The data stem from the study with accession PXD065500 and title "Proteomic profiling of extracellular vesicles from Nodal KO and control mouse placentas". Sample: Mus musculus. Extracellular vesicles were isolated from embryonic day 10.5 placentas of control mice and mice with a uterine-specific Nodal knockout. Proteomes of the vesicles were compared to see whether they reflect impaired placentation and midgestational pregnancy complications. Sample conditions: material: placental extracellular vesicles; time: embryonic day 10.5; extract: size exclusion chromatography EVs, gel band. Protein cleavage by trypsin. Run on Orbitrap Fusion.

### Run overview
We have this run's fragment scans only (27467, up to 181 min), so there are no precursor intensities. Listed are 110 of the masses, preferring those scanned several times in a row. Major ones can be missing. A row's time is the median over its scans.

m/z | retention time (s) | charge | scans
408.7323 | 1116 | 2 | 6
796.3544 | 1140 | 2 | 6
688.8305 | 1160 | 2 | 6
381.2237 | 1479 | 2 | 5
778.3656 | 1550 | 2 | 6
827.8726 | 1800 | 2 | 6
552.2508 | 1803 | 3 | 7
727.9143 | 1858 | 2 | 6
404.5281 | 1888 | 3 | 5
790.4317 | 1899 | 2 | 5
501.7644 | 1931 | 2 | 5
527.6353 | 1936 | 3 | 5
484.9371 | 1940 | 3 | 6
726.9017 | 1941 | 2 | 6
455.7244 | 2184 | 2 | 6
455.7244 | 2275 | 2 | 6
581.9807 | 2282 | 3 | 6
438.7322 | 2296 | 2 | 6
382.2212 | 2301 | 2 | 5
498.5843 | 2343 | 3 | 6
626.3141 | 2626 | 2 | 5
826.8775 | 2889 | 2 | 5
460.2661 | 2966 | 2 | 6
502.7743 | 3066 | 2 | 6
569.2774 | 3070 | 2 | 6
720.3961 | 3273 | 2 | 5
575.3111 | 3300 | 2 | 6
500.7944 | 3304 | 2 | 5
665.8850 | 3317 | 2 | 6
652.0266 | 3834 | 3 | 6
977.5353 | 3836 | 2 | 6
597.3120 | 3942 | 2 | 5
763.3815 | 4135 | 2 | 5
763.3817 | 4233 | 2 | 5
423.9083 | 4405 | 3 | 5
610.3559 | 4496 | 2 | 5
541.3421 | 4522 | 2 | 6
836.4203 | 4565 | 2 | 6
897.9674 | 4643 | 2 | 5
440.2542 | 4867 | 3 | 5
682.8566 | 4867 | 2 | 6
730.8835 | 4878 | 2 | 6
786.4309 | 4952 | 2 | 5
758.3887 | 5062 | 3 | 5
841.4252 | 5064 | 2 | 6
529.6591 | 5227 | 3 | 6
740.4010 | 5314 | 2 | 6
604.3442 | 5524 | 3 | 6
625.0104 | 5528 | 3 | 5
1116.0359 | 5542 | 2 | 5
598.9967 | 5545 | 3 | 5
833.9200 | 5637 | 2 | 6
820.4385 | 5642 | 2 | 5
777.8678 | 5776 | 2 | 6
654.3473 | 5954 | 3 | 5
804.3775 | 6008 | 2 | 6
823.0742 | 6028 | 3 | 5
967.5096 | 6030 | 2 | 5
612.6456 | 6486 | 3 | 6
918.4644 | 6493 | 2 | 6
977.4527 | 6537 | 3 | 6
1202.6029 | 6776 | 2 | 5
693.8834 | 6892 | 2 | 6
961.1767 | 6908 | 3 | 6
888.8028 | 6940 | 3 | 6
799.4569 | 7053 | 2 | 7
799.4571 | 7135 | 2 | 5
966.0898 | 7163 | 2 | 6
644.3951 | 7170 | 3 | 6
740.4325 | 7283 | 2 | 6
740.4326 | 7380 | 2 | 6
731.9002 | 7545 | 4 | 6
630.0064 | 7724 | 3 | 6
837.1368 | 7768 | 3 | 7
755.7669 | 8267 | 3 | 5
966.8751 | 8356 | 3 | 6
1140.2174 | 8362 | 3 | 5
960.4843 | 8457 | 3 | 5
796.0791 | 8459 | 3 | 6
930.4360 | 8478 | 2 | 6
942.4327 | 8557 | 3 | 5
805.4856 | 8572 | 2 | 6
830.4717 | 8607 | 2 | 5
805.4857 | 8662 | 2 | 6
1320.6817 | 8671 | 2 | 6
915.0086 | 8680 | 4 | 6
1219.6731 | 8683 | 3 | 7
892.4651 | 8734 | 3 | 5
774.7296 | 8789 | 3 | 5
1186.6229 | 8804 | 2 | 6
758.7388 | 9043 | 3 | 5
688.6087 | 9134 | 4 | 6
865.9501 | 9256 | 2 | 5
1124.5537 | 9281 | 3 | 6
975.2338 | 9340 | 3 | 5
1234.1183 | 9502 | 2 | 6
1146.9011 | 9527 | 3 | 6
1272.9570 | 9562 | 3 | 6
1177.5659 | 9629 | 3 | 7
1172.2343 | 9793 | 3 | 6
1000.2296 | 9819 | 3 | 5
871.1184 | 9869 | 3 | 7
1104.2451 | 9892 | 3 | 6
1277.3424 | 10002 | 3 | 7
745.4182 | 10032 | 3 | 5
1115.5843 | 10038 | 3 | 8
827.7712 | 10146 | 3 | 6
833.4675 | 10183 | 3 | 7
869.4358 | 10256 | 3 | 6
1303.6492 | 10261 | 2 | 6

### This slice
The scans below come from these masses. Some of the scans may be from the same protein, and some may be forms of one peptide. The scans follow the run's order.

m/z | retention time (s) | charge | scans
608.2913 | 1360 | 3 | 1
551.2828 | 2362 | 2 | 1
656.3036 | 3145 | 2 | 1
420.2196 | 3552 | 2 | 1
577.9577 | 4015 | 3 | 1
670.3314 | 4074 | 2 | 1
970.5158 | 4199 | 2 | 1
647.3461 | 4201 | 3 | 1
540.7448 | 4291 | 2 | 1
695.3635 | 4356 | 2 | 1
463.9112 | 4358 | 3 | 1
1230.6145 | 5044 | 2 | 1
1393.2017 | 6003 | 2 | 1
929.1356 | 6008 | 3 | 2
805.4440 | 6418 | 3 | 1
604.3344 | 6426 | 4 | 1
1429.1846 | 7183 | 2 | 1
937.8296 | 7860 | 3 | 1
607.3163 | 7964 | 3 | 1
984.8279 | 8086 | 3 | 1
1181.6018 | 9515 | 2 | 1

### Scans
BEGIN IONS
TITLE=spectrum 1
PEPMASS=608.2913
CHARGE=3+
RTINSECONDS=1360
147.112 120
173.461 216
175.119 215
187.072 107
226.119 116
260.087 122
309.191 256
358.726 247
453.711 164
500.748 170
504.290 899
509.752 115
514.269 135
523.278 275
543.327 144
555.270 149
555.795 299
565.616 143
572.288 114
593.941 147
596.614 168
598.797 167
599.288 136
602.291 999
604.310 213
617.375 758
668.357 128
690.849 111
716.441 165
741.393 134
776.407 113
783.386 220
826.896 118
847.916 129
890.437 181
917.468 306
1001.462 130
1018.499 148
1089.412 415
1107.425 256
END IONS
Matched peaks:
147.112,y1
504.290,y4
617.375,y5
309.191,y5++
716.441,y6
358.726,y6++
604.310,y11++
668.357,y12++
783.386,y14++
187.072,b2
1107.425,b11
1089.412,b11-H2O
602.291,prec-H2O+++
260.087,internal-SGD
Sequences that fit:
1) EGADDKMTSGDVLSNRK [0.99]
Source protein: Golgi-resident adenosine 3',5'-bisphosphate 3'-phosphatase (Bpnt2, Q80V26)

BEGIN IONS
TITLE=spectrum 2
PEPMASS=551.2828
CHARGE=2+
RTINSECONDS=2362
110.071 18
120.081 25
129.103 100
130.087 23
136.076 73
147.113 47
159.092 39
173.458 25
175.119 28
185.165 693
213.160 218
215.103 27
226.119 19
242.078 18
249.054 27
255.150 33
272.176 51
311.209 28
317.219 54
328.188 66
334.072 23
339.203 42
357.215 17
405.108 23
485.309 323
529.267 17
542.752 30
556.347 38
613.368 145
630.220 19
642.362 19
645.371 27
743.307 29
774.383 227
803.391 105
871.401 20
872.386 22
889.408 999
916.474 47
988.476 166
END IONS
Matched peaks:
147.113,y1
317.219,y3
485.309,y5
556.347,y6
613.368,y7
774.383,y8
889.408,y9
988.476,y10
213.160,b2
328.188,b3
129.103,y1-H2O
130.087,y1-NH3
871.401,y9-H2O
872.386,y9-NH3
185.165,a2
215.103,internal-VD
226.119,internal-GAP
334.072,internal-DC[+58.0055]G
339.203,internal-PAGL
405.108,internal-DC[+58.0055]GA
Sequences that fit:
1) IVDC[+58.0055]GAPAGLK [0.90]
Source protein: Mannan-binding lectin serine protease 1 (Masp1, P98064)

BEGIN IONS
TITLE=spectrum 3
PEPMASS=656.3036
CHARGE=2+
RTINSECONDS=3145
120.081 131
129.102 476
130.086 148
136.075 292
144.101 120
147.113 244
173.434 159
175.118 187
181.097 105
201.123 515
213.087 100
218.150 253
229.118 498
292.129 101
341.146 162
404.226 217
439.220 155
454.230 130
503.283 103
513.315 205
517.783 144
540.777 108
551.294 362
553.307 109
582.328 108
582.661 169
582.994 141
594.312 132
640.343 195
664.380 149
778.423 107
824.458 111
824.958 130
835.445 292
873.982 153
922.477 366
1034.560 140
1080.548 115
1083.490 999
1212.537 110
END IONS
Matched peaks:
175.118,y1
404.226,y3
551.294,y4
664.380,y5
778.423,y6
835.445,y7
922.477,y8
1083.490,y9
1212.537,y10
229.118,b2
201.123,a2
120.081,immonium F
Sequences that fit:
1) VEC[+58.0055]SGNLFTQR [0.90]
Source protein: Mannan-binding lectin serine protease 1 (Masp1, P98064)

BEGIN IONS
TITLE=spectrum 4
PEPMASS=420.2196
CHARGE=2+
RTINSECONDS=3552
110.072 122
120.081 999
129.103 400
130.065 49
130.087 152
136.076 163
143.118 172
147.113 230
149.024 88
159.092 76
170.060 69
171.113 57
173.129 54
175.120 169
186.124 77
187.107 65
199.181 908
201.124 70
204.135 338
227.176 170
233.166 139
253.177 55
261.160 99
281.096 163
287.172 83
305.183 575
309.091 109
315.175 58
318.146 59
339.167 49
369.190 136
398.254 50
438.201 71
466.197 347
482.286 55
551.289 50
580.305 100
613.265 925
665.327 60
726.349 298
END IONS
Matched peaks:
147.113,y1
204.135,y2
305.183,y3
466.197,y4
613.265,y5
726.349,y6
227.176,b2
129.103,y1-H2O
130.087,y1-NH3
186.124,y2-H2O
187.107,y2-NH3
287.172,y3-H2O
199.181,a2
233.166,internal-LF-CO
261.160,internal-LF
281.096,internal-FC[+58.0055]-CO
309.091,internal-FC[+58.0055]
120.081,immonium F
Sequences that fit:
1) LLFC[+58.0055]TGK [0.60]
2) LIFC[+58.0055]TGK [0.30]
The sequence fits with Ile and with Leu.
Source protein: 2-oxoglutarate dehydrogenase complex component E1 (Ogdh, Q60597)

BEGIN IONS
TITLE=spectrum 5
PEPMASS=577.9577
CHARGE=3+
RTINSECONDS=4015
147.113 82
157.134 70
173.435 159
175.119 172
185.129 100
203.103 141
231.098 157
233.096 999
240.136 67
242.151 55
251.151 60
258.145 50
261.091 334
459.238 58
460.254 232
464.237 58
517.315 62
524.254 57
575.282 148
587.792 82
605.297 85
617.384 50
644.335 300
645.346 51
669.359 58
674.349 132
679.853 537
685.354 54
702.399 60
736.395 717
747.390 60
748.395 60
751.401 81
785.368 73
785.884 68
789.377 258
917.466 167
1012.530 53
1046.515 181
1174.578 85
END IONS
Matched peaks:
175.119,y1
460.254,y4
575.282,y5
674.349,y6
789.377,y7
917.466,y8
459.238,y8++
1046.515,y9
1174.578,y10
587.792,y10++
644.335,y11++
679.853,y12++
736.395,y13++
261.091,b2
233.096,a2
157.134,internal-IA-CO
185.129,internal-IA
240.136,internal-EK-H2O
242.151,internal-LQ
258.145,internal-EK
Sequences that fit:
1) C[+58.0055]VIALQEKDVDGLDR [0.90]
Source protein: Catenin alpha-1 (Ctnna1, P26231)

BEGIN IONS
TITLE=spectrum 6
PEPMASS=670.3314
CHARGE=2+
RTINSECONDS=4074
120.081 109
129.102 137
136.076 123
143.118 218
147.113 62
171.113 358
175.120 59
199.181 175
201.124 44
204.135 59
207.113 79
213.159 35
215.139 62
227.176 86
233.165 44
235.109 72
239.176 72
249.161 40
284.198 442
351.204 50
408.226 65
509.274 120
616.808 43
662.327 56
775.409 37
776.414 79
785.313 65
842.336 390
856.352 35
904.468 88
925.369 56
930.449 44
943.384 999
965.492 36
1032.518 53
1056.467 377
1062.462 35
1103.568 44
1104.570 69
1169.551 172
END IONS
Matched peaks:
147.113,y1
204.135,y2
351.204,y3
408.226,y4
509.274,y5
785.313,y7
842.336,y8
943.384,y9
1056.467,y10
1169.551,y11
171.113,b2
284.198,b3
129.102,y1-H2O
925.369,y9-H2O
143.118,a2
199.181,internal-LI-CO
213.159,internal-VL
215.139,internal-IT
227.176,internal-LI
120.081,immonium F
Sequences that fit:
1) AVLITGC[+58.0055]DTGFGK [0.90]
Source protein: 11-beta-hydroxysteroid dehydrogenase type 2 (Hsd11b2, P51661)

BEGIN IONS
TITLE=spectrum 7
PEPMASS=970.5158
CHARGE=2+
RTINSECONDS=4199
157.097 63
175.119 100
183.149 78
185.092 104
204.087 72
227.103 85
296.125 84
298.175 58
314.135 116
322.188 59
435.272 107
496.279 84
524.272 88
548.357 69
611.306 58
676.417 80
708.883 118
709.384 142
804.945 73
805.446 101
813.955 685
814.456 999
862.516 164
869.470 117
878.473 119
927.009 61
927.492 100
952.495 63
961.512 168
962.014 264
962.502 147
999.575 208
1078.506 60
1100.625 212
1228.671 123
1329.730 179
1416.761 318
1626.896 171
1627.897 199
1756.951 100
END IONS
Matched peaks:
175.119,y1
322.188,y2
435.272,y3
548.357,y4
676.417,y5
862.516,y7
999.575,y8
1100.625,y9
1228.671,y10
1329.730,y11
1416.761,y12
708.883,y12++
1626.896,y14
813.955,y14++
878.473,y15++
927.009,y16++
185.092,b2
314.135,b3
524.272,b5
611.306,b6
1078.506,b10
804.945,y14-H2O++
805.446,y14-NH3++
869.470,y15-H2O++
296.125,b3-H2O
157.097,a2
496.279,a5
961.512,prec-H2O++
227.103,internal-PE
298.175,internal-PIS
709.384,y12++ iso1
814.456,y14++ iso1
962.014,prec-H2O++ iso1
962.502,prec-H2O++ iso2
1627.897,y14 iso1
Sequences that fit:
1) SPEPISTQTHSVQILFR [0.99]
Source protein: Mannan-binding lectin serine protease 1 (Masp1, P98064)

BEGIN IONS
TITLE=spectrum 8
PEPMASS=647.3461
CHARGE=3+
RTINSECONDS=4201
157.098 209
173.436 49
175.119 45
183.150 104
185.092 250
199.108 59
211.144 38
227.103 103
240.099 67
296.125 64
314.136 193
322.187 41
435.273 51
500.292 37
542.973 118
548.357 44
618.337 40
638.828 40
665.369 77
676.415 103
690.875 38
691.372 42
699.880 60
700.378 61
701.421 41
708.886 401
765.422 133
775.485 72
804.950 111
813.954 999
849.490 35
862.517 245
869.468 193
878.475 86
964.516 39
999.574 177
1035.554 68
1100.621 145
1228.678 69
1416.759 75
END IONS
Same neutral mass as scan 7, in a different charge state and at about the same time. Recurring here: that scan's y7, y8, y9, y10, y12, y12++, y14++ and y15++.
Matched peaks:
175.119,y1
322.187,y2
435.273,y3
548.357,y4
676.415,y5
775.485,y6
862.517,y7
999.574,y8
500.292,y8++
1100.621,y9
1228.678,y10
665.369,y11++
1416.759,y12
708.886,y12++
765.422,y13++
813.954,y14++
542.973,y14+++
878.475,y15++
618.337,y16+++
185.092,b2
314.136,b3
699.880,y12-H2O++
700.378,y12-NH3++
804.950,y14-H2O++
869.468,y15-H2O++
296.125,b3-H2O
157.098,a2
183.150,internal-PI-CO
199.108,internal-PE-CO
211.144,internal-PI
227.103,internal-PE
Sequences that fit:
1) SPEPISTQTHSVQILFR [0.99]
Source protein: Mannan-binding lectin serine protease 1 (Masp1, P98064)

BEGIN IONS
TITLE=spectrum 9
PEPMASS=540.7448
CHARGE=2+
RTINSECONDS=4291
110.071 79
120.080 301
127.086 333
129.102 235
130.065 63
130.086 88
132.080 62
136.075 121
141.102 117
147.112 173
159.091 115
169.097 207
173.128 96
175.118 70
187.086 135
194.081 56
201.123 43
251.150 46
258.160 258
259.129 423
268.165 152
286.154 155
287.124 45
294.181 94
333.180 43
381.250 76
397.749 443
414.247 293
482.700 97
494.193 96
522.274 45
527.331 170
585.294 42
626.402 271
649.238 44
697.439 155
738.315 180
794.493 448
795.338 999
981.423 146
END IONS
Matched peaks:
147.112,y1
333.180,y3
494.193,y4
738.315,y6
795.338,y7
981.423,y8
286.154,b2
129.102,y1-H2O
130.086,y1-NH3
259.129,y2-NH3
482.700,y8-NH3++
258.160,a2
120.080,immonium F
159.091,immonium W
Sequences that fit:
1) VWGPFC[+58.0055]GEK [0.90]
Source protein: Mannan-binding lectin serine protease 1 (Masp1, P98064)

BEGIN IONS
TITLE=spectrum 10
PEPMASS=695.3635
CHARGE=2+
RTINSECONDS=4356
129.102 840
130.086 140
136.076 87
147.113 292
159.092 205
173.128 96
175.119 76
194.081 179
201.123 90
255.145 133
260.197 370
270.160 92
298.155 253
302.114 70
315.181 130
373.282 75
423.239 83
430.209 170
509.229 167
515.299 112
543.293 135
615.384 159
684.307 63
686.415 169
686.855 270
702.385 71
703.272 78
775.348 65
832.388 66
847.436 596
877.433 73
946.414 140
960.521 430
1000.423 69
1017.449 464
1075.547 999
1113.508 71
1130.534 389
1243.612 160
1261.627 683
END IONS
Matched peaks:
147.113,y1
260.197,y2
373.282,y3
615.384,y6
686.415,y7
847.436,y8
960.521,y9
1075.547,y10
1261.627,y11
315.181,b2
430.209,b3
543.293,b4
775.348,b6
946.414,b8
1017.449,b9
509.229,b9++
1130.534,b10
1243.612,b11
129.102,y1-H2O
130.086,y1-NH3
298.155,b2-NH3
1000.423,b9-NH3
1113.508,b10-NH3
515.299,a4
686.855,prec-NH3++
302.114,internal-WD
159.092,immonium W
Sequences that fit:
1) KWDIC[+58.0055]AGNAILK [0.90]
Source protein: Golgi-resident adenosine 3',5'-bisphosphate 3'-phosphatase (Bpnt2, Q80V26)

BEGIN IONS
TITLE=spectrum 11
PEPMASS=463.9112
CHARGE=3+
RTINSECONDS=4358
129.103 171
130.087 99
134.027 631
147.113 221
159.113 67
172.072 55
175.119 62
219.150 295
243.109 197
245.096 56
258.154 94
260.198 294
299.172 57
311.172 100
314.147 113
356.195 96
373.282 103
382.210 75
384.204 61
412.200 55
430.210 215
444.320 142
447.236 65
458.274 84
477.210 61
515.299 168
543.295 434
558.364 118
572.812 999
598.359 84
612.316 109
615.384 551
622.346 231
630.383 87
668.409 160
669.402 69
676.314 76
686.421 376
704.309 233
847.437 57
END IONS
The same neutral mass as scan 10, at another charge and at about the same time. The peaks in common include scan 10's b3, b4, y1, y2, y3, y6, y7 and y8.
Matched peaks:
147.113,y1
260.198,y2
373.282,y3
444.320,y4
558.364,y5
615.384,y6
686.421,y7
847.437,y8
430.210,b3
543.295,b4
704.309,b5
129.103,y1-H2O
130.087,y1-NH3
598.359,y6-NH3
669.402,y7-NH3
412.200,b3-H2O
515.299,a4
676.314,a5
172.072,internal-GN
243.109,internal-AGN
299.172,internal-NAI
314.147,internal-AGNA
356.195,internal-GNAI
Sequences that fit:
1) KWDIC[+58.0055]AGNAILK [0.90]
Source protein: Golgi-resident adenosine 3',5'-bisphosphate 3'-phosphatase (Bpnt2, Q80V26)

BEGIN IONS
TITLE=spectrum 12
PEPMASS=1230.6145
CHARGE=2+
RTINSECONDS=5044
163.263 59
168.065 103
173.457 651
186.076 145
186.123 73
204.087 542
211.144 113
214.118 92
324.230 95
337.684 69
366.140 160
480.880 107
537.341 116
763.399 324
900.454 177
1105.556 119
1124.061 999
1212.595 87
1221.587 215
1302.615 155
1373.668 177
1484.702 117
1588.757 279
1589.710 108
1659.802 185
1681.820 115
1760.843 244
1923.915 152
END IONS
Matched peaks:
763.399,y7
900.454,y8
1302.615,y11
1373.668,y12
1588.757,y14
1659.802,y15
1760.843,y16
1923.915,y17
1124.061,y20++
214.118,b2
537.341,b5
1484.702,y13-NH3
186.123,a2
1221.587,prec-H2O++
211.144,internal-PI
324.230,internal-PIL
Sequences that fit:
1) NVPILYTASQAC[+58.0055]LQHPDVAAYK [0.90]
Source protein: Catenin alpha-1 (Ctnna1, P26231)

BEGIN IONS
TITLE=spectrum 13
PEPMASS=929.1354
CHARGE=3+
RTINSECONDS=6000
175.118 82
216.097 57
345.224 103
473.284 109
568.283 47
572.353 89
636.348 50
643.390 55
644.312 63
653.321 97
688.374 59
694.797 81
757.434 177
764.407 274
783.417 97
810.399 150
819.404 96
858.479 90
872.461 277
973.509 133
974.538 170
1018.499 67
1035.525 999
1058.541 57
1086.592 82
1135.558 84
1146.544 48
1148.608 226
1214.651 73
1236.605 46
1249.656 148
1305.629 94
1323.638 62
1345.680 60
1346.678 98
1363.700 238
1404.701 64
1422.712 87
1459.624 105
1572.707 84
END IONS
Matched peaks:
175.118,y1
345.224,y3
473.284,y4
572.353,y5
643.390,y6
757.434,y7
872.461,y8
1035.525,y9
1148.608,y10
1249.656,y11
1363.700,y12
636.348,b6
764.407,b7
974.538,b9
1135.558,b10
568.283,b10++
1236.605,b11
1323.638,b12
1422.712,b13
819.404,b15++
1018.499,y9-NH3
1345.680,y12-H2O
1346.678,y12-NH3
1305.629,b12-H2O
653.321,b12-H2O++
1404.701,b13-H2O
810.399,b15-H2O++
216.097,internal-NT
Sequences that fit:
1) VTGLHQQPLC[+58.0055]TSVNTIYDNAVQGLR [0.90]
Source protein: Leucine-rich repeat-containing protein 59 (Lrrc59, Q922Q8)

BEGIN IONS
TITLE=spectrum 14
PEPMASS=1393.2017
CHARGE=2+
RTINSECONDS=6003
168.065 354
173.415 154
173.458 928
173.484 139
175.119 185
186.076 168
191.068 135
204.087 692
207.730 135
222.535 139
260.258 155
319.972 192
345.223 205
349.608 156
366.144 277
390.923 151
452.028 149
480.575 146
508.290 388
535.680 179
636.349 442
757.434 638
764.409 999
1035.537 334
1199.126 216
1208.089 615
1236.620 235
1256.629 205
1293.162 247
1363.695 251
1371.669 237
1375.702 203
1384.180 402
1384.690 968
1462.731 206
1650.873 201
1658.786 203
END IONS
Same neutral mass as scan 13, in a different charge state and at about the same time. Recurring here: scan 13's b6, b7, b11, y1, y3, y7, y9 and y12.
Matched peaks:
175.119,y1
345.223,y3
757.434,y7
1035.537,y9
1363.695,y12
1462.731,y13
1650.873,y15
1208.089,y21++
1293.162,y23++
508.290,b5
636.349,b6
764.409,b7
1236.620,b11
1384.180,prec-H2O++
1384.690,prec-NH3++
Sequences that fit:
1) VTGLHQQPLC[+58.0055]TSVNTIYDNAVQGLR [0.90]
Source protein: Leucine-rich repeat-containing protein 59 (Lrrc59, Q922Q8)

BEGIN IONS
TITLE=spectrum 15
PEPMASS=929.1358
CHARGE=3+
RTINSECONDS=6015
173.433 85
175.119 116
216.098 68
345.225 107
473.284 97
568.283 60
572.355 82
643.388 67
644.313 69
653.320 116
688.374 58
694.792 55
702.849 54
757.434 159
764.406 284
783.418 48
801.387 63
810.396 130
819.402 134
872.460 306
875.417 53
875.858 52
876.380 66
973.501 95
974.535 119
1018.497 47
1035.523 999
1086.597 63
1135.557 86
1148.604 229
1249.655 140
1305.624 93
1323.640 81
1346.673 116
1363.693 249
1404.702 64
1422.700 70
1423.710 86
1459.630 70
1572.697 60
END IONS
The same precursor as scan 13 and at about the same time. Recurring here: that scan's y5, y6, y7, y8, y9, y10, y11 and y12.
Matched peaks:
175.119,y1
345.225,y3
473.284,y4
572.355,y5
643.388,y6
757.434,y7
872.460,y8
1035.523,y9
1148.604,y10
1249.655,y11
1363.693,y12
764.406,b7
974.535,b9
1135.557,b10
568.283,b10++
1323.640,b12
1422.700,b13
819.402,b15++
1018.497,y9-NH3
1346.673,y12-NH3
1305.624,b12-H2O
653.320,b12-H2O++
1404.702,b13-H2O
702.849,b13-H2O++
810.396,b15-H2O++
216.098,internal-NT
1423.710,b13 iso1
Sequences that fit:
1) VTGLHQQPLC[+58.0055]TSVNTIYDNAVQGLR [0.90]
Source protein: Leucine-rich repeat-containing protein 59 (Lrrc59, Q922Q8)

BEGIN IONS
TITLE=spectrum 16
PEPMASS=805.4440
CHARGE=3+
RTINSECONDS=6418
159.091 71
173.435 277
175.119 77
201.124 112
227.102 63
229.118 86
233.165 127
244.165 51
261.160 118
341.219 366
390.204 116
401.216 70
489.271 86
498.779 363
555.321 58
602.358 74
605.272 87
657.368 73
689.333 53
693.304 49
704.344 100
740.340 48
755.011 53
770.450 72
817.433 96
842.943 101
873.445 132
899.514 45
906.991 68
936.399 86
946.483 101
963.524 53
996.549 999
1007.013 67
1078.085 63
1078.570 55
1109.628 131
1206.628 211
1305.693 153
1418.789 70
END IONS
Matched peaks:
175.119,y1
401.216,y3
657.368,y5
770.450,y6
996.549,y8
498.779,y8++
1109.628,y9
555.321,y9++
842.943,y14++
906.991,y15++
963.524,y16++
261.160,b2
390.204,b3
489.271,b4
602.358,b5
1206.628,b10
1305.693,b11
1418.789,b12
233.165,a2
201.124,internal-EV-CO
227.102,internal-PE
229.118,internal-EV
689.333,internal-PFC[+58.0055]AVL
Sequences that fit:
1) FLEVIKPFC[+58.0055]AVLPEIQKPER [0.90]
Source protein: Protein transport protein Sec61 subunit alpha isoform 2 (Sec61a2, Q9JLR1)

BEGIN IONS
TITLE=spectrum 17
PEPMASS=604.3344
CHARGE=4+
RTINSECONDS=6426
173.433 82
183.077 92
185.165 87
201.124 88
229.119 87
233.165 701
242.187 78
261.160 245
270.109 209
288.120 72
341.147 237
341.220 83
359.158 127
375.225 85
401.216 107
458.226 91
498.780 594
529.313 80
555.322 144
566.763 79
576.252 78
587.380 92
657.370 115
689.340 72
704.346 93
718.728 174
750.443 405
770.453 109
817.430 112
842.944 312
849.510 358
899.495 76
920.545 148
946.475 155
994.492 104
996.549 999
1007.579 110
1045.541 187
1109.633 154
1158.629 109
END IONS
The same neutral mass as scan 16, in a different charge state and at about the same time. Shared peaks include that scan's y3, y5, y6, y8, y8++, y9, y9++ and y14++.
Matched peaks:
401.216,y3
529.313,y4
657.370,y5
770.453,y6
899.495,y7
996.549,y8
498.780,y8++
1109.633,y9
555.322,y9++
842.944,y14++
718.728,y18+++
261.160,b2
233.165,a2
201.124,internal-EV-CO
229.119,internal-EV
242.187,internal-IK
576.252,internal-PFC[+58.0055]AV
689.340,internal-PFC[+58.0055]AVL
Sequences that fit:
1) FLEVIKPFC[+58.0055]AVLPEIQKPER [0.90]
Source protein: Protein transport protein Sec61 subunit alpha isoform 2 (Sec61a2, Q9JLR1)

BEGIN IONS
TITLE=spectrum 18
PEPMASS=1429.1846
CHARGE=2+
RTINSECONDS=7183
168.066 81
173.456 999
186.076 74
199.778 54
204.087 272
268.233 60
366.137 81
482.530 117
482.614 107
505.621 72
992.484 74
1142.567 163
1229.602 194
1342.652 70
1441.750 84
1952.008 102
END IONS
Matched peaks:
1142.567,y10
1229.602,y11
1441.750,y13
1952.008,y18
Sequences that fit:
1) ETTDTEQTPGQEVVLSPGTFMSVTFR [0.60]
Source protein: Mannan-binding lectin serine protease 1 (Masp1, P98064), if the peptide is right

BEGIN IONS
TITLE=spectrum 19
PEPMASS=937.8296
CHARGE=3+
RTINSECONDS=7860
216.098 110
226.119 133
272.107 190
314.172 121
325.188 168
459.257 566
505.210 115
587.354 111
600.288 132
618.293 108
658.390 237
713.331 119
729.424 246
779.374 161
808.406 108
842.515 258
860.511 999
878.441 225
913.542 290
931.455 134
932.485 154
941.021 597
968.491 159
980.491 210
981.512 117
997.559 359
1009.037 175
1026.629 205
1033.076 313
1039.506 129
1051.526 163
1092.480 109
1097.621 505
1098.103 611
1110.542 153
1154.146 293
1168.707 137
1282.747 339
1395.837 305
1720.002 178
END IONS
Matched peaks:
459.257,y4
587.354,y5
658.390,y6
729.424,y7
842.515,y8
913.542,y9
1026.629,y10
1168.707,y12
1282.747,y13
1395.837,y14
1720.002,y17
860.511,y17++
941.021,y18++
997.559,y19++
1033.076,y20++
1154.146,y22++
505.210,b5
618.293,b6
931.455,b9
1092.480,b10
272.107,b3-H2O
600.288,b6-H2O
216.098,internal-SQ
226.119,internal-PQ
314.172,internal-LEA
325.188,internal-PQV
Sequences that fit:
1) MSASQLEALC[+58.0055]PQVINAALALAAKPQSK [0.90]
Source protein: Catenin alpha-1 (Ctnna1, P26231)

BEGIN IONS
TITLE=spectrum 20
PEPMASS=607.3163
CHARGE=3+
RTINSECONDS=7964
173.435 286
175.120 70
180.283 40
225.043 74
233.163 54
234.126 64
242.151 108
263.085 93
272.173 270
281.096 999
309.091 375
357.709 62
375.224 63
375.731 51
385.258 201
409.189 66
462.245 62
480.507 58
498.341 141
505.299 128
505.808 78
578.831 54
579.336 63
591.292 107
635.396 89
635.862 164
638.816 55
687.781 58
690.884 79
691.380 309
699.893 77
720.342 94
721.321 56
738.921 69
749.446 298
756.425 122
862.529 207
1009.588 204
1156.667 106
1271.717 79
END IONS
Matched peaks:
175.120,y1
272.173,y2
385.258,y3
498.341,y4
635.396,y5
749.446,y6
375.224,y6++
862.529,y7
1009.588,y8
505.299,y8++
1156.667,y9
578.831,y9++
635.862,y10++
699.893,y11++
756.425,y12++
309.091,b2
691.380,y11-NH3++
281.096,a2
242.151,internal-LQ
409.189,internal-NFF
375.731,y6++ iso1
505.808,y8++ iso1
579.336,y9++ iso1
Sequences that fit:
1) C[+58.0055]FLQNFFINHLLPR [0.90]
Source protein: 11-beta-hydroxysteroid dehydrogenase type 2 (Hsd11b2, P51661)

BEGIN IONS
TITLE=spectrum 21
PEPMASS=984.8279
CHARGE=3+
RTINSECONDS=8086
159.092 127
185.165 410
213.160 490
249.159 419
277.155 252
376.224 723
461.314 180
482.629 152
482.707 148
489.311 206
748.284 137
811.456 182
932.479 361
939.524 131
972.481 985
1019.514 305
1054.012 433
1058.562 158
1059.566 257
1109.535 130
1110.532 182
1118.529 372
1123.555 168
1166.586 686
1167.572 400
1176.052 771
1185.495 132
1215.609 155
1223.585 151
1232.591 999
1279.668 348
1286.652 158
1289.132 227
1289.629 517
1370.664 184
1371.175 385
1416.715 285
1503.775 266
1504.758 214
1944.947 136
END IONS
Matched peaks:
932.479,y8
1019.514,y9
1166.586,y10
1279.668,y11
1416.715,y12
1503.775,y13
972.481,y17++
1054.012,y18++
1118.529,y19++
1176.052,y20++
1232.591,y21++
1289.132,y22++
1370.664,y23++
213.160,b2
376.224,b3
489.311,b4
1289.629,b22++
1109.535,y19-H2O++
1223.585,y21-H2O++
185.165,a2
461.314,a4
249.159,internal-YI-CO
277.155,internal-YI
1167.572,y10 iso1
1371.175,y23++ iso1
1504.758,y13 iso1
Sequences that fit:
1) LVYILDEYPDEVSHIFSPSC[+58.0055]VLLSR [0.90]
Source protein: Placenta growth factor (Pgf, P49764)

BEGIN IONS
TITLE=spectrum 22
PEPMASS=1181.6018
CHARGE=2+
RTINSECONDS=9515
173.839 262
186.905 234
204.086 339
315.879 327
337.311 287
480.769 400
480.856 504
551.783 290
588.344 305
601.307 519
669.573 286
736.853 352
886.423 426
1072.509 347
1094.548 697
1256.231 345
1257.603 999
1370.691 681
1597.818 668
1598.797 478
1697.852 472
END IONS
Matched peaks:
601.307,y7
886.423,y10
1072.509,y11
1257.603,y13
1370.691,y14
1597.818,y16
1598.797,y16 iso1
Sequences that fit:
1) FSGNFLVNLLGQWADVSGGGPAR [0.90]
Source protein: Protein transport protein Sec61 subunit alpha isoform 2 (Sec61a2, Q9JLR1)

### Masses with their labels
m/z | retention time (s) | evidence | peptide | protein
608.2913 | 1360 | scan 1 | EGADDKMTSGDVLSNRK | Bpnt2
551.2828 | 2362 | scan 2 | IVDC[+58.0055]GAPAGLK | Masp1
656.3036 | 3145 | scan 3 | VEC[+58.0055]SGNLFTQR | Masp1
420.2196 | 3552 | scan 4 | LLFC[+58.0055]TGK (I or L uncertain) | Ogdh
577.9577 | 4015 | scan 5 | C[+58.0055]VIALQEKDVDGLDR | Ctnna1
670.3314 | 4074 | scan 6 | AVLITGC[+58.0055]DTGFGK | Hsd11b2
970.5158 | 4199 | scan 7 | SPEPISTQTHSVQILFR | Masp1
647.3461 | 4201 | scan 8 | SPEPISTQTHSVQILFR | Masp1
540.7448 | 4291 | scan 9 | VWGPFC[+58.0055]GEK | Masp1
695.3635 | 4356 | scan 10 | KWDIC[+58.0055]AGNAILK | Bpnt2
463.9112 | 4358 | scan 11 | KWDIC[+58.0055]AGNAILK | Bpnt2
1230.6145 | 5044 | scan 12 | NVPILYTASQAC[+58.0055]LQHPDVAAYK | Ctnna1
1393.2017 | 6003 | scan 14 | VTGLHQQPLC[+58.0055]TSVNTIYDNAVQGLR | Lrrc59
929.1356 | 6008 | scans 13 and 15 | VTGLHQQPLC[+58.0055]TSVNTIYDNAVQGLR | Lrrc59
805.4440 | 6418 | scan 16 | FLEVIKPFC[+58.0055]AVLPEIQKPER | Sec61a2
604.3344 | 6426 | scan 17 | FLEVIKPFC[+58.0055]AVLPEIQKPER | Sec61a2
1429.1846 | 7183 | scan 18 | ETTDTEQTPGQEVVLSPGTFMSVTFR (uncertain) | Masp1, if the peptide is right
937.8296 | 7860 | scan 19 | MSASQLEALC[+58.0055]PQVINAALALAAKPQSK | Ctnna1
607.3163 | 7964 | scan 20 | C[+58.0055]FLQNFFINHLLPR | Hsd11b2
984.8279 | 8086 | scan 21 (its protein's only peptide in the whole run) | LVYILDEYPDEVSHIFSPSC[+58.0055]VLLSR | Pgf (rests on one peptide)
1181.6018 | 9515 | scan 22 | FSGNFLVNLLGQWADVSGGGPAR | Sec61a2

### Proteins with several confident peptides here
- Scans 1, 10 and 11: 2 peptides of Golgi-resident adenosine 3',5'-bisphosphate 3'-phosphatase (Bpnt2, Q80V26). These scans cover residues 98-114 and 296-307 of its 356 residues.
- Scans 2, 3, 7, 8 and 9: 4 peptides of Mannan-binding lectin serine protease 1 (Masp1, P98064). These scans cover residues 188-198, 260-285 and 369-379 of its 704 residues. Scan 18 may belong here too.
- Scans 5, 12 and 19: 3 peptides of Catenin alpha-1 (Ctnna1, P26231). These scans cover residues 217-238, 452-478 and 526-540 of its 906 residues.
- Scans 6 and 20: 2 peptides of 11-beta-hydroxysteroid dehydrogenase type 2 (Hsd11b2, P51661). These scans cover residues 84-96 and 361-374 of its 386 residues.
- Scans 16, 17 and 22: 2 peptides of Protein transport protein Sec61 subunit alpha isoform 2 (Sec61a2, Q9JLR1). These scans cover residues 5-24 and 312-334 of its 476 residues.